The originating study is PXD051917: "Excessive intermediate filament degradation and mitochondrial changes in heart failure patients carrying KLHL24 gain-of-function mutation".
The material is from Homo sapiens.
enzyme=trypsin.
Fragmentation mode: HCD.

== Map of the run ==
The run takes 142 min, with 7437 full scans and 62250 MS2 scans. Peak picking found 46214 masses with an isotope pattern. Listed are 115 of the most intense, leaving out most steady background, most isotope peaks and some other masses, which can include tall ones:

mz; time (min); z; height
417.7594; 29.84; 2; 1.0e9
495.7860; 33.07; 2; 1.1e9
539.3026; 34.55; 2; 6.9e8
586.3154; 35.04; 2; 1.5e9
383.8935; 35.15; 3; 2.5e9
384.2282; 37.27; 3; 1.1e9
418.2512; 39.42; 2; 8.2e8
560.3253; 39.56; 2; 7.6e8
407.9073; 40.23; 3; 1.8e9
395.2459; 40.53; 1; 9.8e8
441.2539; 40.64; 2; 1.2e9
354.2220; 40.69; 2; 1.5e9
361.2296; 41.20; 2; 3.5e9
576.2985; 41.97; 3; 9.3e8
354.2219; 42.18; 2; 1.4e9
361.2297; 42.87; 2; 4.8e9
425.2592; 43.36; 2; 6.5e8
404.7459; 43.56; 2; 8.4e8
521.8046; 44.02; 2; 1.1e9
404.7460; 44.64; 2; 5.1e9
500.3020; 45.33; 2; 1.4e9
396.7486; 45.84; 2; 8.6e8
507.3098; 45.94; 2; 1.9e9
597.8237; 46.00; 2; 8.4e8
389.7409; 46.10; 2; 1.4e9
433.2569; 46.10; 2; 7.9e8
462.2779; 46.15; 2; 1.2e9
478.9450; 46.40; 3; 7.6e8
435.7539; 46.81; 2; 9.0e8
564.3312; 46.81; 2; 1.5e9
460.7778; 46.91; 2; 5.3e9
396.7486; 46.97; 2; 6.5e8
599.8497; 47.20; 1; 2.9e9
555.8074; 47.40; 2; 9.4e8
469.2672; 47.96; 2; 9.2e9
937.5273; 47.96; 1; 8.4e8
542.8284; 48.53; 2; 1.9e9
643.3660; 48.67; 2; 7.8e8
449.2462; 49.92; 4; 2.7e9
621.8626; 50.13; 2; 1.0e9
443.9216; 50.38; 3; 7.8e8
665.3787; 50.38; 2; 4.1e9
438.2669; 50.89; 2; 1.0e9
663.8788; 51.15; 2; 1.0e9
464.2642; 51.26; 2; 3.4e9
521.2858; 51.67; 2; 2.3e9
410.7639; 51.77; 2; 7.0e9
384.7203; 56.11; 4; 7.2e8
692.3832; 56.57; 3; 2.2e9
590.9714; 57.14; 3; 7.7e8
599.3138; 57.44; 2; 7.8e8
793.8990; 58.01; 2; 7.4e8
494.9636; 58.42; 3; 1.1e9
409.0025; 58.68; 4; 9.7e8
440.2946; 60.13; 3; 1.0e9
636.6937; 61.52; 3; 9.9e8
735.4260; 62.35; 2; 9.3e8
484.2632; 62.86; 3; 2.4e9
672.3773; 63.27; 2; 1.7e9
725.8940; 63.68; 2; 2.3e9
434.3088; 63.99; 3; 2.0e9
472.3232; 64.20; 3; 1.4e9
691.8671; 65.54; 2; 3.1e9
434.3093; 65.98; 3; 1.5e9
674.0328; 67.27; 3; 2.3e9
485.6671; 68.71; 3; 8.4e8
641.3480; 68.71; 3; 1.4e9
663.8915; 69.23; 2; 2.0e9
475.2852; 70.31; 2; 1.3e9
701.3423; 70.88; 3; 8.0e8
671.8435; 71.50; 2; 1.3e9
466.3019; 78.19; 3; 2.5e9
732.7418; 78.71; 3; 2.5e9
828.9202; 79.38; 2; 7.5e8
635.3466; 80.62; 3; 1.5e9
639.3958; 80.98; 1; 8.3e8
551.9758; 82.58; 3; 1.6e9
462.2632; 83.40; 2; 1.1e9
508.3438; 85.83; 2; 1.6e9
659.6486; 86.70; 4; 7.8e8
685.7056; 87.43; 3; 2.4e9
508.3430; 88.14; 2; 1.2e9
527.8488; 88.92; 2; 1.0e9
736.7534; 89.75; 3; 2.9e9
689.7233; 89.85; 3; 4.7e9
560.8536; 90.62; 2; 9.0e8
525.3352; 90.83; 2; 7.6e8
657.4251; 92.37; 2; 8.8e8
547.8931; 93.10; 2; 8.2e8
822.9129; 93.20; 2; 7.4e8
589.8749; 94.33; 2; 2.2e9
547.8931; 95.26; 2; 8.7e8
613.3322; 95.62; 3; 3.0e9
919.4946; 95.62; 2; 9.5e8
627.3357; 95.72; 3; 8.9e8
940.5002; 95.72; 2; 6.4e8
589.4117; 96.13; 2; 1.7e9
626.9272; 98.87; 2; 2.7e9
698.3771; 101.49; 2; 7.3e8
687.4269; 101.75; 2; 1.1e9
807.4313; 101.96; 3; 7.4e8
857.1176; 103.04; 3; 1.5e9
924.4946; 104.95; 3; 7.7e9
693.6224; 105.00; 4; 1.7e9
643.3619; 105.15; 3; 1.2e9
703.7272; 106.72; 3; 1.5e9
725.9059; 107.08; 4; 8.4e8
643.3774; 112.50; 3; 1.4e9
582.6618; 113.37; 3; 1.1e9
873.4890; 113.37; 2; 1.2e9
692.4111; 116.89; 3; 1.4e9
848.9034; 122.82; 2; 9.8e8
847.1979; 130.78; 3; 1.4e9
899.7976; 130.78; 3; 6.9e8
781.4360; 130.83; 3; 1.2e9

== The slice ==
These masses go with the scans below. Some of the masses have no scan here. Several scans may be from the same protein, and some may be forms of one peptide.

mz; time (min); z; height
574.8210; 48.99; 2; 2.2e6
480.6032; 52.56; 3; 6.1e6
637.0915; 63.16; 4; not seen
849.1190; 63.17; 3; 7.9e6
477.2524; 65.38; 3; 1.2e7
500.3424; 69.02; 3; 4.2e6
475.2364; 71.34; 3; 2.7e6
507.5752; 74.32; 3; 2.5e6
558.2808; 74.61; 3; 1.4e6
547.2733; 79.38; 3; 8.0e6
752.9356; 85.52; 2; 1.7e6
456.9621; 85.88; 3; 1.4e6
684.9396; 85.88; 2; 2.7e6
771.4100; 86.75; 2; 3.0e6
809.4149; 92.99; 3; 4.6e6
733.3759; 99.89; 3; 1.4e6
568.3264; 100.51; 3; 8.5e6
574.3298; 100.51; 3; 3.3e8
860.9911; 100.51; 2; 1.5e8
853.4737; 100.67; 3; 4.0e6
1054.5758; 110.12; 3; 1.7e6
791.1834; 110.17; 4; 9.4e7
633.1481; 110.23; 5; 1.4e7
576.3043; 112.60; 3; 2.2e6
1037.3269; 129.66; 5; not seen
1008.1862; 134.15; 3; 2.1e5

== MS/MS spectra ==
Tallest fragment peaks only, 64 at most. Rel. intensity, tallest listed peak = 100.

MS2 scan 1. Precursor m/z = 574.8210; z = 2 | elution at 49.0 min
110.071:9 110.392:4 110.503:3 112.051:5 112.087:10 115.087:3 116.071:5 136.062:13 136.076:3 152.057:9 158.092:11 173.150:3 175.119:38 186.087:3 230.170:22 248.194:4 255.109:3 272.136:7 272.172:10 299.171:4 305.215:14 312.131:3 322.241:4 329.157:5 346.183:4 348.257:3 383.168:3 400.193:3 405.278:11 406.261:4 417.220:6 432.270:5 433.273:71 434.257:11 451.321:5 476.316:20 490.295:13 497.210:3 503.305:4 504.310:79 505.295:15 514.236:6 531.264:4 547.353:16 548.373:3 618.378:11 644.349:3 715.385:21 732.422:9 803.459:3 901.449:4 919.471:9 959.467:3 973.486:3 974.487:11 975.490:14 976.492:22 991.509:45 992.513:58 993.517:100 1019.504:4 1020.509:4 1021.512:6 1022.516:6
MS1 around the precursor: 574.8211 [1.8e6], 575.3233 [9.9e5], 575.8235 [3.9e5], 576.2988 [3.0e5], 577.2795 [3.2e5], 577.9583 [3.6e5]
Hits:
* [TMTpro]-EALNAGNR (0.99)
Fragment matches: 175.119 [y1 +R]; 346.183 [y3 +GN]; 417.220 [y4 +A]; 531.264 [y5 +N]; 644.349 [y6 +L]; 715.385 [y7 +A]; 434.257 [b1 +[TMTpro]-E]; 505.295 [b2 +A]; 618.378 [b3 +L]; 732.422 [b4 +N]; 803.459 [b5 +A]; 158.092 [y1-NH3]; 272.136 [y2-NH3]; 329.157 [y3-NH3]; 400.193 [y4-NH3]; 514.236 [y5-NH3]; 406.261 [a1]; 112.087 [R-NH3 immonium]; 305.215 [cleaved tag]

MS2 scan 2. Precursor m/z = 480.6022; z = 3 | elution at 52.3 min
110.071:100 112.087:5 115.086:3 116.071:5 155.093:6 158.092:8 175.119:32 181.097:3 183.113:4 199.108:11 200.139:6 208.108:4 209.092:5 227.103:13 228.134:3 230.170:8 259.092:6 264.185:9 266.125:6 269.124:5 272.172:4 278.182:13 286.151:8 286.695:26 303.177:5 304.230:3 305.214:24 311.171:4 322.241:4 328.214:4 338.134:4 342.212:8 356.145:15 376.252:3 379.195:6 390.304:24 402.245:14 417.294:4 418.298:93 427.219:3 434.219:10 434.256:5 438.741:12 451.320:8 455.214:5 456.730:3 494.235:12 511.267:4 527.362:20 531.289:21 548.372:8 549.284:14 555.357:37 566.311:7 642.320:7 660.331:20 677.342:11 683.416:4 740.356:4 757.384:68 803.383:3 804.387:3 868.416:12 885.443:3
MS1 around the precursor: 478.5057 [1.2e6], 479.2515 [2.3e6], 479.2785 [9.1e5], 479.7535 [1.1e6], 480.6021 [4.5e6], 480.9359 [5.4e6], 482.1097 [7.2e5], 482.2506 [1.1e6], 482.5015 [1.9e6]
Hits:
* [TMTpro]-LHQPEEVQR (0.99)
Fragment matches: 175.119 [y1 +R]; 303.177 [y2 +Q]; 402.245 [y3 +V]; 531.289 [y4 +E]; 660.331 [y5 +E]; 757.384 [y6 +P]; 379.195 [y6++]; 885.443 [y7 +Q]; 418.298 [b1 +[TMTpro]-L]; 555.357 [b2 +H]; 278.182 [b2++]; 683.416 [b3 +Q]; 342.212 [b3++]; 158.092 [y1-NH3]; 286.151 [y2-NH3]; 642.320 [y5-H2O]; 740.356 [y6-NH3]; 868.416 [y7-NH3]; 434.219 [y7-H2O++]; 511.267 [b6-NH3++]; 390.304 [a1]; 527.362 [a2]; 199.108 [int(PE-CO)]; 200.139 [int(VQ-CO)]; 209.092 [int(PE-H2O)]; 227.103 [int(PE)]; 228.134 [int(VQ)]; 259.092 [int(EE)]; 266.125 [int(HQ)]; 338.134 [int(PEE-H2O)]; 356.145 [int(PEE)]; 455.214 [int(PEEV)]; 110.071 [H immonium]; 112.087 [R-NH3 immonium]; 305.214 [cleaved tag]

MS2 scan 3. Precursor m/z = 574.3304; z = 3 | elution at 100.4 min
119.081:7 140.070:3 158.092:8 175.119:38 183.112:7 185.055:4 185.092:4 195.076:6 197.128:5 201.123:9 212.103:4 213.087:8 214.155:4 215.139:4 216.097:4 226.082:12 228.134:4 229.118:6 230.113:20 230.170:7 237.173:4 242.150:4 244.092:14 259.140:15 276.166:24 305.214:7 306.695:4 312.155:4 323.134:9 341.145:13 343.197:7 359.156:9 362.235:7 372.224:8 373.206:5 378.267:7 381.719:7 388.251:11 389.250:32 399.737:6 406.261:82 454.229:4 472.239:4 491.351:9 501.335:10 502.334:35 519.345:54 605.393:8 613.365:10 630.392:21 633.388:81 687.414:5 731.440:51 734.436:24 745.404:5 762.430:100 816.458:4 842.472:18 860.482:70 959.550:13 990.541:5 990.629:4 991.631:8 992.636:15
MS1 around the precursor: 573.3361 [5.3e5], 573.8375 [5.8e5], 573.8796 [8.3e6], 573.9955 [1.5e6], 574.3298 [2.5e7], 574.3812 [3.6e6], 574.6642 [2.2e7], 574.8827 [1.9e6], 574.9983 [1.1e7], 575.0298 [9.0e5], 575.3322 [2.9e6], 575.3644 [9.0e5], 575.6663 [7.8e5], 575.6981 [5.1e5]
Hits:
* [TMTpro]-TINEVETQILTR (0.99)
Fragment matches: 175.119 [y1 +R]; 276.166 [y2 +T]; 389.250 [y3 +L]; 502.334 [y4 +I]; 630.392 [y5 +Q]; 731.440 [y6 +T]; 860.482 [y7 +E]; 959.550 [y8 +V]; 406.261 [b1 +[TMTpro]-T]; 519.345 [b2 +I]; 633.388 [b3 +N]; 762.430 [b4 +E]; 990.541 [b6 +VE]; 158.092 [y1-NH3]; 259.140 [y2-NH3]; 372.224 [y3-NH3]; 613.365 [y5-NH3]; 306.695 [y5-H2O++]; 842.472 [y7-H2O]; 501.335 [b2-H2O]; 745.404 [b4-NH3]; 378.267 [a1]; 491.351 [a2]; 605.393 [a3]; 734.436 [a4]; 197.128 [int(LT-H2O)]; 201.123 [int(EV-CO)]; 212.103 [int(TQ-H2O)]; 214.155 [int(QI-CO)]; 215.139 [int(LT)]; 216.097 [int(NE-CO)]; 226.082 [int(NE-H2O)]; 228.134 [int(IN)]; 229.118 [int(EV)]; 230.113 [int(TQ)]; 242.150 [int(QI)]; 244.092 [int(NE)]; 341.145 [int(ETQ-H2O)]; 343.197 [int(TQI)]; 359.156 [int(ETQ)]; 472.239 [int(ETQI)]; 305.214 [cleaved tag]

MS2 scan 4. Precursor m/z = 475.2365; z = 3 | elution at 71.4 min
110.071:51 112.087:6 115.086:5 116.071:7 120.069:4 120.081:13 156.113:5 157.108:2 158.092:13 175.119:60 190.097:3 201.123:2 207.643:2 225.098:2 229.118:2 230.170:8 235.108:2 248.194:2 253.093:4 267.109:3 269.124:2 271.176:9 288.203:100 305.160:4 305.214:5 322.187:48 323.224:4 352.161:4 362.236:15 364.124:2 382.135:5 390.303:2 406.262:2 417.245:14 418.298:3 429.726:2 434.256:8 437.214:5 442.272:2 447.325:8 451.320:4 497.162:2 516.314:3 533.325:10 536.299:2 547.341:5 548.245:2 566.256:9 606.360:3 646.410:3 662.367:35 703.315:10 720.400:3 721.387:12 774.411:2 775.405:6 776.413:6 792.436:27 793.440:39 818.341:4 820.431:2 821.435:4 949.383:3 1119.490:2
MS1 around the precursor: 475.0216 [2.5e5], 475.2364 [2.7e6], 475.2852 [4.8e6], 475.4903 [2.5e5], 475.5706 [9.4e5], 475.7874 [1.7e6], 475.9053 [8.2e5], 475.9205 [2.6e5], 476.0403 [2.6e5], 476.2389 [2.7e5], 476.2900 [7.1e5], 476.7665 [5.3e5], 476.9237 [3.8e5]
Hits:
* [TMTpro]-GLMDHEDFR (0.99)
Fragment matches: 175.119 [y1 +R]; 322.187 [y2 +F]; 437.214 [y3 +D]; 566.256 [y4 +E]; 703.315 [y5 +H]; 352.161 [y5++]; 818.341 [y6 +D]; 949.383 [y7 +M]; 362.236 [b1 +[TMTpro]-G]; 606.360 [b3 +LM]; 721.387 [b4 +D]; 429.726 [b5++ +H]; 157.108 [y1-H2O]; 158.092 [y1-NH3]; 305.160 [y2-NH3]; 548.245 [y4-H2O]; 447.325 [a2]; 225.098 [int(DH-CO)]; 253.093 [int(DH)]; 267.109 [int(HE)]; 364.124 [int(DHE-H2O)]; 382.135 [int(DHE)]; 497.162 [int(DHED)]; 110.071 [H immonium]; 112.087 [R-NH3 immonium]; 120.081 [F immonium]; 305.214 [cleaved tag]

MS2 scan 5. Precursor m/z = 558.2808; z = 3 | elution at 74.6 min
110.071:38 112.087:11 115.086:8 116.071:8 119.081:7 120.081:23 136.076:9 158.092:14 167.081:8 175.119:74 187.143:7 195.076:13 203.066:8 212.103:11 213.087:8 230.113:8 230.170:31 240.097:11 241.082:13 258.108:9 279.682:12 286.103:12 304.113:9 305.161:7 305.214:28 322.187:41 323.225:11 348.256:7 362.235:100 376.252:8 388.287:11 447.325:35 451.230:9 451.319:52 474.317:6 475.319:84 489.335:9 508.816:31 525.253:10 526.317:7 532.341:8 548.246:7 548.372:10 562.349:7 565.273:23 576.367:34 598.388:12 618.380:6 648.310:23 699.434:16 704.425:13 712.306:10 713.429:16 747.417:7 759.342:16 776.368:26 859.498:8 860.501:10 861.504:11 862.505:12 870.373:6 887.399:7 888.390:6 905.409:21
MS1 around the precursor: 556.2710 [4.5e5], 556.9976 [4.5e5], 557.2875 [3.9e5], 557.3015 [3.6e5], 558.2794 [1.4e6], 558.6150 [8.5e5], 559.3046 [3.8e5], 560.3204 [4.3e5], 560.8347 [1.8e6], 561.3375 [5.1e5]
Hits:
* [TMTpro]-GITQEQM[Oxidation]NEFR (0.99)
Fragment matches: 175.119 [y1 +R]; 322.187 [y2 +F]; 451.230 [y3 +E]; 565.273 [y4 +N]; 712.306 [y5 +M[Oxidation]]; 362.235 [b1 +[TMTpro]-G]; 475.319 [b2 +I]; 576.367 [b3 +T]; 704.425 [b4 +Q]; 158.092 [y1-NH3]; 305.161 [y2-NH3]; 548.246 [y4-NH3]; 648.310 [y5-CH4SO]; 776.368 [y6-CH4SO]; 905.409 [y7-CH4SO]; 447.325 [a2]; 548.372 [a3]; 212.103 [int(TQ-H2O)]; 230.113 [int(TQ)]; 240.097 [int(QE-H2O)]; 258.108 [int(QE)]; 112.087 [R-NH3 immonium]; 120.081 [F immonium]; 305.214 [cleaved tag]

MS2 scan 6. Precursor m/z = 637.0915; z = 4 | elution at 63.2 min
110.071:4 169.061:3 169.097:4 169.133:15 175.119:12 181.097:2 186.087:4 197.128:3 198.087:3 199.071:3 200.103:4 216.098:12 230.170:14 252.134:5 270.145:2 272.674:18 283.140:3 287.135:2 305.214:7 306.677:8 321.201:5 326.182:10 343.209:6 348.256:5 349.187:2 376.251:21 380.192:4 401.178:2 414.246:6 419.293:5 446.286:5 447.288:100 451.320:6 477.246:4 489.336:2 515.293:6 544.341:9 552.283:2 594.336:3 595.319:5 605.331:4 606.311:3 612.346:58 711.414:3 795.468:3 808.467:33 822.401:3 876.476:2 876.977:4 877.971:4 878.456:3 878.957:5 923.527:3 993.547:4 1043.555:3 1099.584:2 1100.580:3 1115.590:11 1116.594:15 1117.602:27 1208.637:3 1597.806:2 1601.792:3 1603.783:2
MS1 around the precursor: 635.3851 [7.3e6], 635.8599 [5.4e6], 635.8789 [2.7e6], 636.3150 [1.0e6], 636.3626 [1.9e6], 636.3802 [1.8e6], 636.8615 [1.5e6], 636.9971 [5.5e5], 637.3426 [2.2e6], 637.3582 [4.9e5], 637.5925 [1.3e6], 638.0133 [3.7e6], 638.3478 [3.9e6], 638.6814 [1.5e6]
Hits:
* [TMTpro]-AAPPPGQSQAQSQGQPVPTAPAR (0.99)
Fragment matches: 175.119 [y1 +R]; 343.209 [y3 +PA]; 414.246 [y4 +A]; 515.293 [y5 +T]; 612.346 [y6 +P]; 306.677 [y6++]; 711.414 [y7 +V]; 808.467 [y8 +P]; 993.547 [y10 +GQ]; 1208.637 [y12 +SQ]; 376.251 [b1 +[TMTpro]-A]; 447.288 [b2 +A]; 544.341 [b3 +P]; 795.468 [b6 +PPG]; 923.527 [b7 +Q]; 326.182 [y3-NH3]; 594.336 [y6-H2O]; 595.319 [y6-NH3]; 348.256 [a1]; 419.293 [a2]; 169.097 [int(AP)]; 169.133 [int(PV-CO)]; 186.087 [int(GQ)]; 197.128 [int(PV)]; 198.087 [int(QS-H2O)]; 200.103 [int(QA)]; 216.098 [int(QS)]; 252.134 [int(PPG)]; 270.145 [int(PTA)]; 283.140 [int(PGQ)]; 287.135 [int(SQA)]; 349.187 [int(PPPG)]; 380.192 [int(PPGQ)]; 401.178 [int(GQSQ)]; 477.246 [int(PPPGQ)]; 305.214 [cleaved tag]

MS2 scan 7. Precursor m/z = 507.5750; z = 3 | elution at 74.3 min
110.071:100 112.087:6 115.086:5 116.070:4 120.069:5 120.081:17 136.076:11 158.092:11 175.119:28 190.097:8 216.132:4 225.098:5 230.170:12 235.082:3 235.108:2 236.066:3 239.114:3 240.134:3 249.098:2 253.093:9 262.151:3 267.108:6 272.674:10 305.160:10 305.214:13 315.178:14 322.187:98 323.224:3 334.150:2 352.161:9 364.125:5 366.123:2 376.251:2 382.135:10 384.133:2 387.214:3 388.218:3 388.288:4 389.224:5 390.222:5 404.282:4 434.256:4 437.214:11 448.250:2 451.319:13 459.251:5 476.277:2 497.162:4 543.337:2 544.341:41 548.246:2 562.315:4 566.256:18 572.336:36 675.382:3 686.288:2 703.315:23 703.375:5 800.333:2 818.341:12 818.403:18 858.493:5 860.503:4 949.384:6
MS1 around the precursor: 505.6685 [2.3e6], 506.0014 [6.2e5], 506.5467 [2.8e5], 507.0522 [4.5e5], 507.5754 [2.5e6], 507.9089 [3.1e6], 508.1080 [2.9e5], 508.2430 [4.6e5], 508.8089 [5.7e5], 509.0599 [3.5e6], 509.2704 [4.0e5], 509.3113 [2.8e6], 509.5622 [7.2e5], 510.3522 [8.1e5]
Against scan 4, the neutral mass is about 97.02 Da heavier. Shared peaks include that scan's y1, y2, y3, y4, y5, y5++, y6 and y7. Moved by the same mass: that scan's b1 to 459.251 (b2 here), b3 to 703.375 (b4 here), b4 to 818.403 (b5 here).
Hits:
* [TMTpro]-N[Ammonia-loss]GLMDHEDFR (0.70)
* another sequence or form (0.30)
Fragment matches: 175.119 [y1 +R]; 322.187 [y2 +F]; 437.214 [y3 +D]; 566.256 [y4 +E]; 703.315 [y5 +H]; 352.161 [y5++]; 818.341 [y6 +D]; 949.384 [y7 +M]; 459.251 [b2 +[TMTpro]-N[Ammonia-loss]G]; 572.336 [b3 +L]; 703.375 [b4 +M]; 818.403 [b5 +D]; 158.092 [y1-NH3]; 305.160 [y2-NH3]; 548.246 [y4-H2O]; 686.288 [y5-NH3]; 800.333 [y6-H2O]; 544.341 [a3]; 675.382 [a4]; 225.098 [int(DH-CO)]; 239.114 [int(HE-CO)]; 249.098 [int(HE-H2O)]; 253.093 [int(DH)]; 267.108 [int(HE)]; 364.125 [int(DHE-H2O)]; 382.135 [int(DHE)]; 384.133 [int(MDH)]; 497.162 [int(DHED)]; 110.071 [H immonium]; 112.087 [R-NH3 immonium]; 120.081 [F immonium]; 305.214 [cleaved tag]

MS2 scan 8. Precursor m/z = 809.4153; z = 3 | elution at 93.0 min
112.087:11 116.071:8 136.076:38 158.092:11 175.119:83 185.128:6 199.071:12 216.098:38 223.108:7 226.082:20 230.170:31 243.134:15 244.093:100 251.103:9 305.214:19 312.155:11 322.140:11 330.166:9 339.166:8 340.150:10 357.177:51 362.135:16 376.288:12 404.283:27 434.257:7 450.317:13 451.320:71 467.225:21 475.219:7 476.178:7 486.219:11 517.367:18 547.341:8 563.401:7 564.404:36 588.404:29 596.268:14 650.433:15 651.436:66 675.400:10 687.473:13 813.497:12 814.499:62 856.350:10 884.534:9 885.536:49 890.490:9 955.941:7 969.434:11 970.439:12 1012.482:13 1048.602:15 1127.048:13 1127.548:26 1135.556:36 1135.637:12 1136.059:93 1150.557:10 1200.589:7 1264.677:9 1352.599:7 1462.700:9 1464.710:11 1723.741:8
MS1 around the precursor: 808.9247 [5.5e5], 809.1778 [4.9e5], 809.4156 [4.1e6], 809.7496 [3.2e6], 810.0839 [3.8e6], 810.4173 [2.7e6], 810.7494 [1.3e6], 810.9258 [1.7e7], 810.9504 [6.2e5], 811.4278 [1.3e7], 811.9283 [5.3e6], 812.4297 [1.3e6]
Hits:
* [TMTpro]-VLAVNQENERLMEEYER (0.99)
Fragment matches: 175.119 [y1 +R]; 467.225 [y3 +YE]; 596.268 [y4 +E]; 856.350 [y6 +ME]; 969.434 [y7 +L]; 404.283 [b1 +[TMTpro]-V]; 517.367 [b2 +L]; 588.404 [b3 +A]; 687.473 [b4 +V]; 158.092 [y1-NH3]; 376.288 [a1]; 112.087 [R-NH3 immonium]; 136.076 [Y immonium]; 305.214 [cleaved tag]; 970.439 [y7 13C]

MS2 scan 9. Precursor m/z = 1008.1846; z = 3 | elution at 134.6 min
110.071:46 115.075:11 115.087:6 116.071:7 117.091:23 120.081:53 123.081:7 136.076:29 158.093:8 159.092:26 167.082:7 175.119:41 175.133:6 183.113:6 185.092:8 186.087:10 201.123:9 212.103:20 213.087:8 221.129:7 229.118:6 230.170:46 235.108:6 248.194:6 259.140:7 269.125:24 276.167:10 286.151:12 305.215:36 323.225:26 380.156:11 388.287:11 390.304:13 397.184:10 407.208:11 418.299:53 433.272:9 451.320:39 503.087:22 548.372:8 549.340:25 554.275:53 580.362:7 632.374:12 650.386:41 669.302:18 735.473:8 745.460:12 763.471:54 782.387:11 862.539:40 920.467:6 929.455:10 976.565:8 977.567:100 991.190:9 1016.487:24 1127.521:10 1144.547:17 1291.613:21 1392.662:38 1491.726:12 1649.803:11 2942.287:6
Hits:
* [TMTpro]-IMTLVDPNGQGTVTFQSFIDFMTR (0.99)
Fragment matches: 175.119 [y1 +R]; 276.167 [y2 +T]; 407.208 [y3 +M]; 554.275 [y4 +F]; 669.302 [y5 +D]; 782.387 [y6 +I]; 929.455 [y7 +F]; 1016.487 [y8 +S]; 1144.547 [y9 +Q]; 1291.613 [y10 +F]; 1392.662 [y11 +T]; 1491.726 [y12 +V]; 1649.803 [y14 +GT]; 418.299 [b1 +[TMTpro]-I]; 549.340 [b2 +M]; 650.386 [b3 +T]; 763.471 [b4 +L]; 862.539 [b5 +V]; 977.567 [b6 +D]; 158.093 [y1-NH3]; 259.140 [y2-NH3]; 1127.521 [y9-NH3]; 632.374 [b3-H2O]; 745.460 [b4-H2O]; 390.304 [a1]; 735.473 [a4]; 183.113 [int(TV-H2O)]; 185.092 [int(DP-CO)]; 186.087 [int(GQ)]; 201.123 [int(TV)]; 212.103 [int(PN)]; 213.087 [int(DP)]; 229.118 [int(ID)]; 235.108 [int(SF)]; 269.125 [int(PNG)]; 397.184 [int(PNGQ)]; 120.081 [F immonium]; 305.215 [cleaved tag]

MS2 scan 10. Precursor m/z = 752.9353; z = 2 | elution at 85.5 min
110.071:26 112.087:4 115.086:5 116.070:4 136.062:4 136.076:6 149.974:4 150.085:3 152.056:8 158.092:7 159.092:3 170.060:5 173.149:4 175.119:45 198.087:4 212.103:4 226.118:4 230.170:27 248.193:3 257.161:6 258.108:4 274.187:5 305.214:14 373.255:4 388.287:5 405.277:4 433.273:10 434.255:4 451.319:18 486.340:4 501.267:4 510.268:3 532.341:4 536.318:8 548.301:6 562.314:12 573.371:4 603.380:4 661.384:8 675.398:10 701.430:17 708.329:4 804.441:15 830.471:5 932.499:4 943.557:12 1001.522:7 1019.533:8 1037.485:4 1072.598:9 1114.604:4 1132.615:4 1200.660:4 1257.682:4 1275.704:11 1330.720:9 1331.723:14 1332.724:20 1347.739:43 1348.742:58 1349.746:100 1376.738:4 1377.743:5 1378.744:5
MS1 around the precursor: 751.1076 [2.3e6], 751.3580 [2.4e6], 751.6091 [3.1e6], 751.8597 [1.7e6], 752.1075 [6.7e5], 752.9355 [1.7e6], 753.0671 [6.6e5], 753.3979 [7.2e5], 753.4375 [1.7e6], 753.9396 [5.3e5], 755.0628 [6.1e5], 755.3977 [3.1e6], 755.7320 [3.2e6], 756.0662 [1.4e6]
Hits:
* [TMTpro]-QELEQSLVVR (0.99)
Fragment matches: 175.119 [y1 +R]; 274.187 [y2 +V]; 373.255 [y3 +V]; 486.340 [y4 +L]; 573.371 [y5 +S]; 701.430 [y6 +Q]; 830.471 [y7 +E]; 943.557 [y8 +L]; 1072.598 [y9 +E]; 433.273 [b1 +[TMTpro]-Q]; 562.314 [b2 +E]; 675.398 [b3 +L]; 804.441 [b4 +E]; 932.499 [b5 +Q]; 1019.533 [b6 +S]; 1132.615 [b7 +L]; 158.092 [y1-NH3]; 257.161 [y2-NH3]; 1001.522 [b6-H2O]; 1114.604 [b7-H2O]; 405.277 [a1]; 112.087 [R-NH3 immonium]; 305.214 [cleaved tag]

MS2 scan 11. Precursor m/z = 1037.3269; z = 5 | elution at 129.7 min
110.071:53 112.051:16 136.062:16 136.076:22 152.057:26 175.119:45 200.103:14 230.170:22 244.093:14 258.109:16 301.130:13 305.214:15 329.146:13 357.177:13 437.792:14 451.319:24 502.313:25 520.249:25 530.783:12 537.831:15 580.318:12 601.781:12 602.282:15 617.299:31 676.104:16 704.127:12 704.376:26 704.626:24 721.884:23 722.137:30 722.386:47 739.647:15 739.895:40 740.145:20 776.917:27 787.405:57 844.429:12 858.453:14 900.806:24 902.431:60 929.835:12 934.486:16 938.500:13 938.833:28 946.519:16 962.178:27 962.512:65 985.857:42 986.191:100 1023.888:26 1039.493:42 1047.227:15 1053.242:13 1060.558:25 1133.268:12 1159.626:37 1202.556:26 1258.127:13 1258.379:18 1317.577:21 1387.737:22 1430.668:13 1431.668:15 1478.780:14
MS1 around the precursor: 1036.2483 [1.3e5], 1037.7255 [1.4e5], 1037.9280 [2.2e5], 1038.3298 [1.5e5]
Hits:
* [TMTpro]-K[TMTpro]HEAFESDLAAHQDRVEQIAAIAQELNELDYHDAVNVNDR (0.90)
Fragment matches: 175.119 [y1 +R]; 617.299 [y5]; 787.405 [y7 +AV]; 902.431 [y8 +D]; 1039.493 [y9 +H]; 520.249 [y9++]; 1202.556 [y10 +Y]; 601.781 [y10++]; 1317.577 [y11 +D]; 1430.668 [y12 +L]; 437.792 [b2++ +[TMTpro]-K[TMTpro]H]; 502.313 [b3++ +E]; 537.831 [b4++ +A]; 776.917 [b8++]; 900.806 [b18+++]; 938.500 [b19+++ +I]; 962.178 [b20+++ +A]; 985.857 [b21+++ +A]; 1047.227 [b23+++ +IA]; 329.146 [int(AQE)]; 357.177 [int(VEQ)]; 110.071 [H immonium]; 136.076 [Y immonium]; 305.214 [cleaved tag]; 602.282 [y10++ 13C]; 938.833 [b19+++ 13C]; 962.512 [b20+++ 13C]; 986.191 [b21+++ 13C]; 1431.668 [y12 13C]

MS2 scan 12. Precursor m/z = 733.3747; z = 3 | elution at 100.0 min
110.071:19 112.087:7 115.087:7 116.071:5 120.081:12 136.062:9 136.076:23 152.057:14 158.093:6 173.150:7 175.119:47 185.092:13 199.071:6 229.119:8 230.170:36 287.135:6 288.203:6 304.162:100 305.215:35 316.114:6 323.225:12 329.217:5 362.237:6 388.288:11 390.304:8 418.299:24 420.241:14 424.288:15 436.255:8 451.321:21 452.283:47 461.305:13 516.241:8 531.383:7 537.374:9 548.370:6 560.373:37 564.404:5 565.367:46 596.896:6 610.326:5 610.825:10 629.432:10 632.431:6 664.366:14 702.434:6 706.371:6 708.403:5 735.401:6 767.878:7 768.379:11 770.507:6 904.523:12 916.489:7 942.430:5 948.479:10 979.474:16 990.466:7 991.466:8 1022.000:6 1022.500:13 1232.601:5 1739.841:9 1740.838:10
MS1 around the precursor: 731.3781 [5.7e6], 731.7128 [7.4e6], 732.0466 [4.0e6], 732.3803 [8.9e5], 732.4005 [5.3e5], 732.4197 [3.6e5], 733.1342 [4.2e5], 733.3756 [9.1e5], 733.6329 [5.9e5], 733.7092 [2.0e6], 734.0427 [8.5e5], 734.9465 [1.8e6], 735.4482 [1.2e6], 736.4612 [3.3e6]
Hits:
* [TMTpro]-MLDAEDLVYTARPDER (0.90)
Fragment matches: 175.119 [y1 +R]; 304.162 [y2 +E]; 516.241 [y4 +PD]; 610.326 [y10++]; 767.878 [y13++ +AED]; 436.255 [b1 +[TMTpro]-M]; 664.366 [b3 +LD]; 735.401 [b4 +A]; 979.474 [b6 +ED]; 158.093 [y1-NH3]; 287.135 [y2-NH3]; 990.466 [y8-NH3]; 316.114 [int(DAE)]; 112.087 [R-NH3 immonium]; 136.076 [Y immonium]; 305.215 [cleaved tag]; 768.379 [y13++ 13C]; 991.466 [y8-NH3 13C]

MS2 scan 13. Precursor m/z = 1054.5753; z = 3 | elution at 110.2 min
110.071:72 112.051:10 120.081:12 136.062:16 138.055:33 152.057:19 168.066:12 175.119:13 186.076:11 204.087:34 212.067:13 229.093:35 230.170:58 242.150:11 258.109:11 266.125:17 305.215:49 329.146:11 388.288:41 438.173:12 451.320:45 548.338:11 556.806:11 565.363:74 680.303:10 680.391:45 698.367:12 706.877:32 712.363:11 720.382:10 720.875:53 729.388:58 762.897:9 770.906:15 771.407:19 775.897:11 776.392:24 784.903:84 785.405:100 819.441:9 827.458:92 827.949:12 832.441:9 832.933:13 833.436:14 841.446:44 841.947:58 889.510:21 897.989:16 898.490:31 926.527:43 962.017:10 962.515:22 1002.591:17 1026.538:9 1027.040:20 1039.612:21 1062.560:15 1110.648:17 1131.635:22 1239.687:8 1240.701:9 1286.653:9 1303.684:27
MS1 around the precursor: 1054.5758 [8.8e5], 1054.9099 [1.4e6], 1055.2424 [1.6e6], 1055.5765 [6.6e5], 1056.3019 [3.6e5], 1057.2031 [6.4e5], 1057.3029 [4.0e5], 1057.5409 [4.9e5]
Hits:
* NNIDK[TMTpro]LEGDHQLIQEALVFDNK[TMTpro] (0.99)
Fragment matches: 451.320 [y1 +K[TMTpro]]; 565.363 [y2 +N]; 680.391 [y3 +D]; 827.458 [y4 +F]; 926.527 [y5 +V]; 1039.612 [y6 +L]; 1110.648 [y7 +A]; 1239.687 [y8 +E]; 229.093 [b2 +NN]; 889.510 [b5 +IDK[TMTpro]]; 1002.591 [b6 +L]; 1131.635 [b7 +E]; 1303.684 [b9 +GD]; 720.875 [b10++ +H]; 784.903 [b11++ +Q]; 841.446 [b12++ +L]; 897.989 [b13++ +I]; 962.017 [b14++ +Q]; 1026.538 [b15++ +E]; 548.338 [y2-NH3]; 212.067 [b2-NH3]; 1286.653 [b9-NH3]; 712.363 [b10-NH3++]; 775.897 [b11-H2O++]; 776.392 [b11-NH3++]; 832.441 [b12-H2O++]; 832.933 [b12-NH3++]; 242.150 [int(QL)]; 258.109 [int(QE)]; 266.125 [int(HQ)]; 329.146 [int(QEA)]; 438.173 [int(GDHQ)]; 110.071 [H immonium]; 120.081 [F immonium]; 305.215 [cleaved tag]; 785.405 [b11++ 13C]; 833.436 [b12-NH3++ 13C]; 841.947 [b12++ 13C]; 898.490 [b13++ 13C]; 1027.040 [b15++ 13C]

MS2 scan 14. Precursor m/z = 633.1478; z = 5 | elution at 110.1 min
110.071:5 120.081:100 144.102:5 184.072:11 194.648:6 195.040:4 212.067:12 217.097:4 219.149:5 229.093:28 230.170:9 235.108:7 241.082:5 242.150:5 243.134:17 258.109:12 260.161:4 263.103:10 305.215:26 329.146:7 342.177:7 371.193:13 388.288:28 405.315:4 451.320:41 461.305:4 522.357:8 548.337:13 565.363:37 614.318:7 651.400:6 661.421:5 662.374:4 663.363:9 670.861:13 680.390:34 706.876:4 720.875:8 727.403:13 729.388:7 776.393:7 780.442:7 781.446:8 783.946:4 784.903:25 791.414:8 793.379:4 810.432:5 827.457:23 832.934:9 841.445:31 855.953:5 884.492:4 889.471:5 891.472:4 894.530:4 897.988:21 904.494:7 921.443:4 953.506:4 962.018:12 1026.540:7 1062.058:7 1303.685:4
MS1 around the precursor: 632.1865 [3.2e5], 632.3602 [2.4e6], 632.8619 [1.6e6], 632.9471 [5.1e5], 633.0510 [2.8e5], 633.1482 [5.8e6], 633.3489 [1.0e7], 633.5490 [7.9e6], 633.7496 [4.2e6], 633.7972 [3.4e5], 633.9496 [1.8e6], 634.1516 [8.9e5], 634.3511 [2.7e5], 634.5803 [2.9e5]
Same neutral mass as scan 13, in a different charge state and at about the same time. The peaks in common include that scan's b12++, b13++, b14++, b15++, y1, y2, y3 and y4.
Hits:
* NNIDK[TMTpro]LEGDHQLIQEALVFDNK[TMTpro] (0.99)
Fragment matches: 451.320 [y1 +K[TMTpro]]; 565.363 [y2 +N]; 680.390 [y3 +D]; 827.457 [y4 +F]; 229.093 [b2 +NN]; 342.177 [b3 +I]; 1303.685 [b9]; 720.875 [b10++ +H]; 784.903 [b11++ +Q]; 841.445 [b12++ +L]; 897.988 [b13++ +I]; 962.018 [b14++ +Q]; 1026.540 [b15++ +E]; 1062.058 [b16++ +A]; 548.337 [y2-NH3]; 662.374 [y3-H2O]; 663.363 [y3-NH3]; 810.432 [y4-NH3]; 212.067 [b2-NH3]; 776.393 [b11-NH3++]; 832.934 [b12-NH3++]; 889.471 [b13-NH3++]; 953.506 [b14-NH3++]; 235.108 [int(FD-CO)]; 242.150 [int(QL)]; 243.134 [int(LE)]; 258.109 [int(QE)]; 263.103 [int(FD)]; 329.146 [int(QEA)]; 371.193 [int(IQE)]; 661.421 [int(IDK[TMTpro])]; 110.071 [H immonium]; 120.081 [F immonium]; 305.215 [cleaved tag]

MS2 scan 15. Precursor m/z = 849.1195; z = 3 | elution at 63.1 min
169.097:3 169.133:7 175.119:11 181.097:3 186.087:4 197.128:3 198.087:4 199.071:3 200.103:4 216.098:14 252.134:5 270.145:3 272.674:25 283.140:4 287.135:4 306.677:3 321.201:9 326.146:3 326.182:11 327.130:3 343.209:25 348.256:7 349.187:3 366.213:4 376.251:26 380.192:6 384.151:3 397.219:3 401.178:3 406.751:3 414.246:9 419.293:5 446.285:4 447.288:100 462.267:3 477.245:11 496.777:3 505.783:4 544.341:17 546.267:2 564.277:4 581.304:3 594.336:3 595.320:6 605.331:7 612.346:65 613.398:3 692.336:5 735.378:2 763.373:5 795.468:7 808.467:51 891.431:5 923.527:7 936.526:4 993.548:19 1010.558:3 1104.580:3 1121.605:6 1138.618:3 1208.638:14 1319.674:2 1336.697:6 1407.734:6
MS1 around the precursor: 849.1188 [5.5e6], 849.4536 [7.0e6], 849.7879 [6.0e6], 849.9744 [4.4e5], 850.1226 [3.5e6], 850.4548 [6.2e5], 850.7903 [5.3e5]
The same neutral mass as scan 6, in a different charge state and at about the same time. The peaks in common include scan 6's y1, y3, y4, y6, y6++, y8, y10 and y12.
Hits:
* [TMTpro]-AAPPPGQSQAQSQGQPVPTAPAR (0.99)
Fragment matches: 175.119 [y1 +R]; 343.209 [y3 +PA]; 414.246 [y4 +A]; 612.346 [y6 +PT]; 306.677 [y6++]; 808.467 [y8 +PV]; 936.526 [y9 +Q]; 993.548 [y10 +G]; 1121.605 [y11 +Q]; 1208.638 [y12 +S]; 1336.697 [y13 +Q]; 1407.734 [y14 +A]; 376.251 [b1 +[TMTpro]-A]; 447.288 [b2 +A]; 544.341 [b3 +P]; 795.468 [b6 +PPG]; 923.527 [b7 +Q]; 1010.558 [b8 +S]; 1138.618 [b9 +Q]; 326.182 [y3-NH3]; 397.219 [y4-NH3]; 594.336 [y6-H2O]; 595.320 [y6-NH3]; 1104.580 [y11-NH3]; 1319.674 [y13-NH3]; 348.256 [a1]; 419.293 [a2]; 169.097 [int(AP)]; 169.133 [int(PV-CO)]; 186.087 [int(GQ)]; 197.128 [int(PV)]; 198.087 [int(QS-H2O)]; 200.103 [int(QA)]; 216.098 [int(QS)]; 252.134 [int(PPG)]; 270.145 [int(PTA)]; 283.140 [int(PGQ)]; 287.135 [int(SQA)]; 349.187 [int(PPPG)]; 380.192 [int(PPGQ)]; 401.178 [int(GQSQ)]; 477.245 [int(PPPGQ)]; 564.277 [int(PPPGQS)]

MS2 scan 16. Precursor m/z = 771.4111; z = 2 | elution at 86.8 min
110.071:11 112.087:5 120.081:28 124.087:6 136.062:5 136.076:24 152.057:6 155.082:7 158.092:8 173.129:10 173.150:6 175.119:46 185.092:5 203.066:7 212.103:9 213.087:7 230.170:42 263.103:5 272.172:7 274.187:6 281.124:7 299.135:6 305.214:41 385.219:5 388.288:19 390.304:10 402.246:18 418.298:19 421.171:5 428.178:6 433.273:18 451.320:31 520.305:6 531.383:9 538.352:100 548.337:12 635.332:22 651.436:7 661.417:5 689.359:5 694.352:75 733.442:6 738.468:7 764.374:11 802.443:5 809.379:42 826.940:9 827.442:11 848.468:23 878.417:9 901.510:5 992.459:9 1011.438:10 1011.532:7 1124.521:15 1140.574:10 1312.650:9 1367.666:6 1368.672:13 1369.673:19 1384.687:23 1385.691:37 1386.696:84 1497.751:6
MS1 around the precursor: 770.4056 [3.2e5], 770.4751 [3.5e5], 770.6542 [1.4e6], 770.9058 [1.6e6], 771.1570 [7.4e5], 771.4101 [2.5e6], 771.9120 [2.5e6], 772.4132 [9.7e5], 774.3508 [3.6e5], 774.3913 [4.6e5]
Hits:
* [TMTpro]-LLSDDYEQVR (0.99)
Fragment matches: 175.119 [y1 +R]; 274.187 [y2 +V]; 402.246 [y3 +Q]; 694.352 [y5 +YE]; 809.379 [y6 +D]; 1011.438 [y8 +SD]; 1124.521 [y9 +L]; 418.298 [b1 +[TMTpro]-L]; 531.383 [b2 +L]; 733.442 [b4 +SD]; 848.468 [b5 +D]; 1011.532 [b6 +Y]; 1140.574 [b7 +E]; 158.092 [y1-NH3]; 385.219 [y3-NH3]; 390.304 [a1]; 421.171 [int(YEQ)]; 112.087 [R-NH3 immonium]; 136.076 [Y immonium]; 305.214 [cleaved tag]

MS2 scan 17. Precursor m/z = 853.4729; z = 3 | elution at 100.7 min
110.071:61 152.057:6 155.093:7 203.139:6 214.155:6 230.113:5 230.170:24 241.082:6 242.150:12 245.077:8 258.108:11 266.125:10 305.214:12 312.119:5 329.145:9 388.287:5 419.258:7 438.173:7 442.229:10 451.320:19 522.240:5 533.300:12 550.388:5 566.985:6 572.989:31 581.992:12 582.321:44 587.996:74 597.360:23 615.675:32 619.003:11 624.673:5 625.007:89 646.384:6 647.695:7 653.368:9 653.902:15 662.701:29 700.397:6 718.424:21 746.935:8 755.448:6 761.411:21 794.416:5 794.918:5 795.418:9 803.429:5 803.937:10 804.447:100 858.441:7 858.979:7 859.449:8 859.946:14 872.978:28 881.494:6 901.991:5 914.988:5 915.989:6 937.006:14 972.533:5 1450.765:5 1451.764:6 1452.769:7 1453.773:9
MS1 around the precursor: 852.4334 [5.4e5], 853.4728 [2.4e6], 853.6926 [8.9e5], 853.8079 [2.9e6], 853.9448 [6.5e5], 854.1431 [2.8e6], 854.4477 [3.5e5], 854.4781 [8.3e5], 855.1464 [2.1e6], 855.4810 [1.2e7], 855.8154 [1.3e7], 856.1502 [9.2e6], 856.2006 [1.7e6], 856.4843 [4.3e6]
Hits:
* [TMTpro]-NNIDK[TMTpro]LEGDHQLIQEAL (0.99)
Fragment matches: 203.139 [y2 +AL]; 419.258 [b1 +[TMTpro]-N]; 533.300 [b2 +N]; 646.384 [b3 +I]; 761.411 [b4 +D]; 597.360 [b5++ +K[TMTpro]]; 653.902 [b6++ +L]; 718.424 [b7++ +E]; 746.935 [b8++ +G]; 804.447 [b9++ +D]; 872.978 [b10++ +H]; 937.006 [b11++ +Q]; 442.229 [y4-H2O]; 329.145 [int(QEA)]; 438.173 [int(GDHQ)]; 110.071 [H immonium]; 305.214 [cleaved tag]

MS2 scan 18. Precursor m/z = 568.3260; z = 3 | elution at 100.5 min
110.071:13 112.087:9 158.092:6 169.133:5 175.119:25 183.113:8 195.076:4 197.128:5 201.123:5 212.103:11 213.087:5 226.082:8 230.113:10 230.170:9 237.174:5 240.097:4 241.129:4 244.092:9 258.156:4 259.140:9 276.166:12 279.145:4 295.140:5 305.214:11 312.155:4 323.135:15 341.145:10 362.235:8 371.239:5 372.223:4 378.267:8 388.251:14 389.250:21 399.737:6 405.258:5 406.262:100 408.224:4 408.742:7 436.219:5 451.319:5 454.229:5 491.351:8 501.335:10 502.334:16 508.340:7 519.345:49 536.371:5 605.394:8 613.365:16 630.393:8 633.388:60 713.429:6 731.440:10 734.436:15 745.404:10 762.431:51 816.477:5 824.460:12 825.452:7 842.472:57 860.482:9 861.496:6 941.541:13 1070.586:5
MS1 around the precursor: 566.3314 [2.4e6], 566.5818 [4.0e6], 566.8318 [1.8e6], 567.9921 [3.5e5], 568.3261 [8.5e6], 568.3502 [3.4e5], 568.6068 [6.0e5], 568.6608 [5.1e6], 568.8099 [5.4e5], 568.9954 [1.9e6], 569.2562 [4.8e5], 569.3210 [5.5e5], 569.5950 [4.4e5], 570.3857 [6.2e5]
Compared with scan 3, this peptide measures about 18.01 Da lighter. Shared peaks include scan 3's b3, b4, y1, y2, y3, y4, y5 and y6. Moved by the same mass: that scan's y7 to 842.472, y8 to 941.541.
Hits:
* [TMTpro]-TINEVE[Dehydrated]TQILTR (0.55)
* [TMTpro]-TINEVET[Dehydrated]QILTR (0.35)
Localization is not certain.
Fragment matches for the leading candidate: 175.119 [y1 +R]; 276.166 [y2 +T]; 389.250 [y3 +L]; 502.334 [y4 +I]; 630.393 [y5 +Q]; 731.440 [y6 +T]; 842.472 [y7 +E[Dehydrated]]; 941.541 [y8 +V]; 1070.586 [y9 +E]; 406.262 [b1 +[TMTpro]-T]; 519.345 [b2 +I]; 633.388 [b3 +N]; 762.431 [b4 +E]; 861.496 [b5 +V]; 158.092 [y1-NH3]; 258.156 [y2-H2O]; 259.140 [y2-NH3]; 371.239 [y3-H2O]; 372.223 [y3-NH3]; 613.365 [y5-NH3]; 713.429 [y6-H2O]; 824.460 [y7-H2O]; 825.452 [y7-NH3]; 501.335 [b2-H2O]; 745.404 [b4-NH3]; 378.267 [a1]; 491.351 [a2]; 605.394 [a3]; 734.436 [a4]; 195.076 [int(E[Dehydrated]T-H2O)]; 212.103 [int(TQ-H2O)]; 213.087 [int(E[Dehydrated]T)]; 226.082 [int(NE-H2O)]; 230.113 [int(TQ)]; 244.092 [int(NE)]; 312.155 [int(VE[Dehydrated]T)]; 323.135 [int(E[Dehydrated]TQ-H2O)]; 341.145 [int(E[Dehydrated]TQ)]; 454.229 [int(E[Dehydrated]TQI)]; 112.087 [R-NH3 immonium]; 305.214 [cleaved tag]

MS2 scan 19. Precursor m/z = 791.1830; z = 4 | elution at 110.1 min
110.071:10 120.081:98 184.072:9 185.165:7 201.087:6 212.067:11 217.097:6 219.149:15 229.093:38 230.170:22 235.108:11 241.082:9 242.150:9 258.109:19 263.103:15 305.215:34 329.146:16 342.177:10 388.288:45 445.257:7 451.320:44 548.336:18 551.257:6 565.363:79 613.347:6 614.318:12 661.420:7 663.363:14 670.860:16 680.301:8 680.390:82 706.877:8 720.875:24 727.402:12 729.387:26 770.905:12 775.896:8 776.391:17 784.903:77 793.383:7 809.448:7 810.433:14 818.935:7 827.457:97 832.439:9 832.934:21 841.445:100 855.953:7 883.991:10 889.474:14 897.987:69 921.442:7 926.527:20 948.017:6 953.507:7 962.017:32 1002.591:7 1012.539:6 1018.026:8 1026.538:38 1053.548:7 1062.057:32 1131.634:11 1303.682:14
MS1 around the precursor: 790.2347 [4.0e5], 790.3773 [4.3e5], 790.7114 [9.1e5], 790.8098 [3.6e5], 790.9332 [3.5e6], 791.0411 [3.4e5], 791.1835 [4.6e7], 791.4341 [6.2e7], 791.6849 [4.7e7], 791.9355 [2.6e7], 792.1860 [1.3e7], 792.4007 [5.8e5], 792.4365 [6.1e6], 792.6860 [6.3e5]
The same neutral mass as scan 14, in a different charge state and at about the same time. The peaks in common include scan 14's b13++, b14++, b15++, b16++, y1, y2, y3 and y4.
Hits:
* NNIDK[TMTpro]LEGDHQLIQEALVFDNK[TMTpro] (0.99)
Fragment matches: 451.320 [y1 +K[TMTpro]]; 565.363 [y2 +N]; 680.390 [y3 +D]; 827.457 [y4 +F]; 926.527 [y5 +V]; 229.093 [b2 +NN]; 342.177 [b3 +I]; 445.257 [b5++ +DK[TMTpro]]; 1002.591 [b6 +L]; 1131.634 [b7 +E]; 1303.682 [b9 +GD]; 720.875 [b10++ +H]; 784.903 [b11++ +Q]; 841.445 [b12++ +L]; 897.987 [b13++ +I]; 962.017 [b14++ +Q]; 1026.538 [b15++ +E]; 1062.057 [b16++ +A]; 548.336 [y2-NH3]; 663.363 [y3-NH3]; 809.448 [y4-H2O]; 810.433 [y4-NH3]; 212.067 [b2-NH3]; 775.896 [b11-H2O++]; 776.391 [b11-NH3++]; 832.439 [b12-H2O++]; 832.934 [b12-NH3++]; 889.474 [b13-NH3++]; 953.507 [b14-NH3++]; 1018.026 [b15-NH3++]; 1053.548 [b16-NH3++]; 201.087 [int(EA)]; 235.108 [int(FD-CO)]; 242.150 [int(QL)]; 258.109 [int(QE)]; 263.103 [int(FD)]; 329.146 [int(QEA)]; 661.420 [int(IDK[TMTpro])]; 110.071 [H immonium]; 120.081 [F immonium]; 305.215 [cleaved tag]

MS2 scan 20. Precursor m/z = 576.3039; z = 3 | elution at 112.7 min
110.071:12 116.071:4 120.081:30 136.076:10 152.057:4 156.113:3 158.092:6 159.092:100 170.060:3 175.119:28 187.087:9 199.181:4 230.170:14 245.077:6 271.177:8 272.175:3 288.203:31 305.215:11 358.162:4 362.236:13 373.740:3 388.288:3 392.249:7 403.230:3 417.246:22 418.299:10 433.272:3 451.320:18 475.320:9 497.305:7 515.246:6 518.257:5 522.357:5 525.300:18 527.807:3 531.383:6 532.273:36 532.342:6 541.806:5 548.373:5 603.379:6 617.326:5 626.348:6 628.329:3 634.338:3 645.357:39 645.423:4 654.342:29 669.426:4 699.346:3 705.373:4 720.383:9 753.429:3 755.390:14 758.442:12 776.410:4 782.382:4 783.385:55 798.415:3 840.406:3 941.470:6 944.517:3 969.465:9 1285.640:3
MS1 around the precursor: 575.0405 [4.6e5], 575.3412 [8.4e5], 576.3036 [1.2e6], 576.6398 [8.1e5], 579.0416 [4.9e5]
Hits:
* [TMTpro]-GYEEWLLN[Deamidated]EIR (0.99)
Fragment matches: 175.119 [y1 +R]; 288.203 [y2 +I]; 417.246 [y3 +E]; 532.273 [y4 +N[Deamidated]]; 645.357 [y5 +L]; 758.442 [y6 +L]; 944.517 [y7 +W]; 362.236 [b1 +[TMTpro]-G]; 525.300 [b2 +Y]; 654.342 [b3 +E]; 783.385 [b4 +E]; 969.465 [b5 +W]; 158.092 [y1-NH3]; 271.177 [y2-NH3]; 515.246 [y4-NH3]; 628.329 [y5-NH3]; 497.305 [a2]; 626.348 [a3]; 755.390 [a4]; 941.470 [a5]; 245.077 [int(N[Deamidated]E)]; 358.162 [int(LN[Deamidated]E)]; 136.076 [Y immonium]; 159.092 [W immonium]; 305.215 [cleaved tag]

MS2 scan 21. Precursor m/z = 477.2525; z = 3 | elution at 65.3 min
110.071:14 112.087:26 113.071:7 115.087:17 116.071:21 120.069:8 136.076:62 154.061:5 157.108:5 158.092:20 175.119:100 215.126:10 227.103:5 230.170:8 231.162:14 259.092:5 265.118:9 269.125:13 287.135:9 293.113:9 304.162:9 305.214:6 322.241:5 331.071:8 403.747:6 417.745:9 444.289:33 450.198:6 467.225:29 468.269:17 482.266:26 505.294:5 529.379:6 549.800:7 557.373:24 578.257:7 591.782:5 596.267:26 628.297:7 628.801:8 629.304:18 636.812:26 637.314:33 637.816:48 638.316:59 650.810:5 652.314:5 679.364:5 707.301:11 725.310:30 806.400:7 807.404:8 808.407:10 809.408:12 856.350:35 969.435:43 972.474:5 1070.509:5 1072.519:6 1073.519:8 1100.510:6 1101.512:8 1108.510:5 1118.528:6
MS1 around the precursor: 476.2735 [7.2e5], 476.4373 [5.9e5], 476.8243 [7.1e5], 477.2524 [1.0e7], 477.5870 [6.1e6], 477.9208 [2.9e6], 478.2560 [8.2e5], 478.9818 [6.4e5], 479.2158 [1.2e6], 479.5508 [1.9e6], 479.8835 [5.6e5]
Relative to scan 8, this peptide measures about 996.49 Da lighter. Shared peaks include scan 8's y1, y3, y4, y6 and y7.
Hits:
* [TMTpro]-RLMEEYER (0.99)
Fragment matches: 175.119 [y1 +R]; 304.162 [y2 +E]; 467.225 [y3 +Y]; 596.267 [y4 +E]; 725.310 [y5 +E]; 856.350 [y6 +M]; 969.435 [y7 +L]; 231.162 [b1++ +[TMTpro]-R]; 417.745 [b4++ +LME]; 482.266 [b5++ +E]; 157.108 [y1-H2O]; 158.092 [y1-NH3]; 287.135 [y2-NH3]; 450.198 [y3-NH3]; 578.257 [y4-H2O]; 707.301 [y5-H2O]; 557.373 [b2-NH3]; 259.092 [int(EE)]; 265.118 [int(EY-CO)]; 293.113 [int(EY)]; 112.087 [R-NH3 immonium]; 136.076 [Y immonium]; 305.214 [cleaved tag]

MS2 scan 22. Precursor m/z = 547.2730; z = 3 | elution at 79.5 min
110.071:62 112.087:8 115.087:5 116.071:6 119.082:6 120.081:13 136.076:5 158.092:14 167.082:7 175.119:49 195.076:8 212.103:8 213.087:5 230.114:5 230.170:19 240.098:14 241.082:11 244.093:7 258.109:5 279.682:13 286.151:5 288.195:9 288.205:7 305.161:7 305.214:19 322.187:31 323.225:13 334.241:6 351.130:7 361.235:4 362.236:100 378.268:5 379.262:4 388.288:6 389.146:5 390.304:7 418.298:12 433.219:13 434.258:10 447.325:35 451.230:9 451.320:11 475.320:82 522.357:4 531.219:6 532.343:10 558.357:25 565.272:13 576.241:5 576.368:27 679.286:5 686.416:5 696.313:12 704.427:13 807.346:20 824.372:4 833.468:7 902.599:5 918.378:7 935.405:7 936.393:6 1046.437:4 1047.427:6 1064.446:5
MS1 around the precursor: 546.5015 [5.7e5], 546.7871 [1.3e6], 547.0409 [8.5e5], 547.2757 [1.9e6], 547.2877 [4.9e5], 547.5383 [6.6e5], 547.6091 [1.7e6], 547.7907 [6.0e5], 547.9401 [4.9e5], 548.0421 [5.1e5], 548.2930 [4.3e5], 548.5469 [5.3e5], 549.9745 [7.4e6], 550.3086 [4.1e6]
Against scan 5, the neutral mass is about 33.02 Da lighter. Recurring here: scan 5's b1, b2, b3, b4, y1, y2, y3 and y4.
Hits:
* [TMTpro]-GITQEQ[Ammonia-loss]MNEFR (0.70)
* [TMTpro]-GITQEQMN[Ammonia-loss]EFR (0.05)
* another sequence or form (0.25)
Localization is not certain.
Fragment matches for the leading candidate: 175.119 [y1 +R]; 322.187 [y2 +F]; 451.230 [y3 +E]; 565.272 [y4 +N]; 696.313 [y5 +M]; 807.346 [y6 +Q[Ammonia-loss]]; 936.393 [y7 +E]; 1064.446 [y8 +Q]; 362.236 [b1 +[TMTpro]-G]; 475.320 [b2 +I]; 576.368 [b3 +T]; 704.427 [b4 +Q]; 833.468 [b5 +E]; 158.092 [y1-NH3]; 305.161 [y2-NH3]; 433.219 [y3-H2O]; 679.286 [y5-NH3]; 918.378 [y7-H2O]; 1046.437 [y8-H2O]; 1047.427 [y8-NH3]; 558.357 [b3-H2O]; 686.416 [b4-H2O]; 334.241 [a1]; 447.325 [a2]; 212.103 [int(TQ-H2O)]; 213.087 [int(EQ[Ammonia-loss]-CO)]; 230.114 [int(TQ)]; 240.098 [int(QE-H2O)]; 241.082 [int(EQ[Ammonia-loss])]; 244.093 [int(NE)]; 258.109 [int(QE)]; 112.087 [R-NH3 immonium]; 120.081 [F immonium]; 305.214 [cleaved tag]

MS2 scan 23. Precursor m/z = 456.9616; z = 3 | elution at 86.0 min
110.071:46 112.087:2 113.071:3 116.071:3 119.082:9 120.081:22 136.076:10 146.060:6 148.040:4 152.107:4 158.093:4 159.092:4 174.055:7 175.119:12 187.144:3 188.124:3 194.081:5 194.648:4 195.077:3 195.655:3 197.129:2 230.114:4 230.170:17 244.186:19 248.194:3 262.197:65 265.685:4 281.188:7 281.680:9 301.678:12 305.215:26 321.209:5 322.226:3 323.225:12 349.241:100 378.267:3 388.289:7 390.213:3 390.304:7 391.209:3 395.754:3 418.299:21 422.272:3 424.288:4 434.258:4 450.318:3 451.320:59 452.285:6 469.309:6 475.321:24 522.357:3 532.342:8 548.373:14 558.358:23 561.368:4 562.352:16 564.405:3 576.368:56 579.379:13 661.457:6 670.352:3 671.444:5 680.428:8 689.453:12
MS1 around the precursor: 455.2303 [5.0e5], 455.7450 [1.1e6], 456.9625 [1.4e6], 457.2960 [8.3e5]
Hits:
* [TMTpro]-LGTLTQK[TMTpro] (0.99)
Fragment matches: 451.320 [y1 +K[TMTpro]]; 579.379 [y2 +Q]; 680.428 [y3 +T]; 418.299 [b1 +[TMTpro]-L]; 475.321 [b2 +G]; 576.368 [b3 +T]; 689.453 [b4 +L]; 561.368 [y2-H2O]; 562.352 [y2-NH3]; 281.680 [y2-NH3++]; 558.358 [b3-H2O]; 671.444 [b4-H2O]; 390.304 [a1]; 548.373 [a3]; 661.457 [a4]; 305.215 [cleaved tag]

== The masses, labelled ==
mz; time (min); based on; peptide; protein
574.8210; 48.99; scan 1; [TMTpro]-EALNAGNR; DNAJB14
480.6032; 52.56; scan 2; [TMTpro]-LHQPEEVQR; ENTPD5
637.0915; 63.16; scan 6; [TMTpro]-AAPPPGQSQAQSQGQPVPTAPAR; SMARCD3
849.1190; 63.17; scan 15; [TMTpro]-AAPPPGQSQAQSQGQPVPTAPAR; SMARCD3
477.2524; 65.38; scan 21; [TMTpro]-RLMEEYER; ACTN2
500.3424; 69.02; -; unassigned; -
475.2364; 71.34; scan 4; [TMTpro]-GLMDHEDFR; ACTN2
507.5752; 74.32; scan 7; [TMTpro]-N[Ammonia-loss]GLMDHEDFR (uncertain); ACTN2, if the peptide is right
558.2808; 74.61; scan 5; [TMTpro]-GITQEQM[Oxidation]NEFR; ACTN2
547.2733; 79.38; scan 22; [TMTpro]-GITQEQ[Ammonia-loss]MNEFR (uncertain); ACTN2, if the peptide is right
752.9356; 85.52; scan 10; [TMTpro]-QELEQSLVVR; SMARCD3
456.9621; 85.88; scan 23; [TMTpro]-LGTLTQK[TMTpro]; ACTN2 (or a close relative)
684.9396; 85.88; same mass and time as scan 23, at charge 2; [TMTpro]-LGTLTQK[TMTpro]; ACTN2 (or a close relative)
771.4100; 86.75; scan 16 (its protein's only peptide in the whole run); [TMTpro]-LLSDDYEQVR; INTS4 (rests on one peptide)
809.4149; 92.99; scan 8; [TMTpro]-VLAVNQENERLMEEYER; ACTN2
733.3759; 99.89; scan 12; [TMTpro]-MLDAEDLVYTARPDER; a variant or close relative of ACTN2
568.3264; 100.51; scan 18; [TMTpro]-TINEVE[Dehydrated]TQILTR (site uncertain); ACTN2
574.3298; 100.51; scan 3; [TMTpro]-TINEVETQILTR; ACTN2
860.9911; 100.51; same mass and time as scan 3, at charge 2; [TMTpro]-TINEVETQILTR; ACTN2
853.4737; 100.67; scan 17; [TMTpro]-NNIDK[TMTpro]LEGDHQLIQEAL; ACTN2
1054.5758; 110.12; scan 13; NNIDK[TMTpro]LEGDHQLIQEALVFDNK[TMTpro]; ACTN2
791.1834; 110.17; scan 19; NNIDK[TMTpro]LEGDHQLIQEALVFDNK[TMTpro]; ACTN2
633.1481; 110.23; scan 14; NNIDK[TMTpro]LEGDHQLIQEALVFDNK[TMTpro]; ACTN2
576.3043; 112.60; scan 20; [TMTpro]-GYEEWLLN[Deamidated]EIR; ACTN2 (or a close relative)
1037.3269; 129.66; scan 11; [TMTpro]-K[TMTpro]HEAFESDLAAHQDRVEQIAAIAQELNELDYHDAVNVNDR; ACTN2
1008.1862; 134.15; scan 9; [TMTpro]-IMTLVDPNGQGTVTFQSFIDFMTR; ACTN2

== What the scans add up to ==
- Scans 3, 4, 5, 8, 9, 11, 12, 13, 14, 17, 18, 19, 20, 21 and 23: 12 peptides of Alpha-actinin-2 (ACTN2, P35609) or of its close relatives. Scans 7 and 22 may belong here too.
- Scans 6, 10 and 15: 2 peptides of SWI/SNF-related matrix-associated actin-dependent regulator of chromatin subfamily D member 3 (SMARCD3, Q6STE5). These scans cover residues 72-94 and 472-481 of its 483 residues.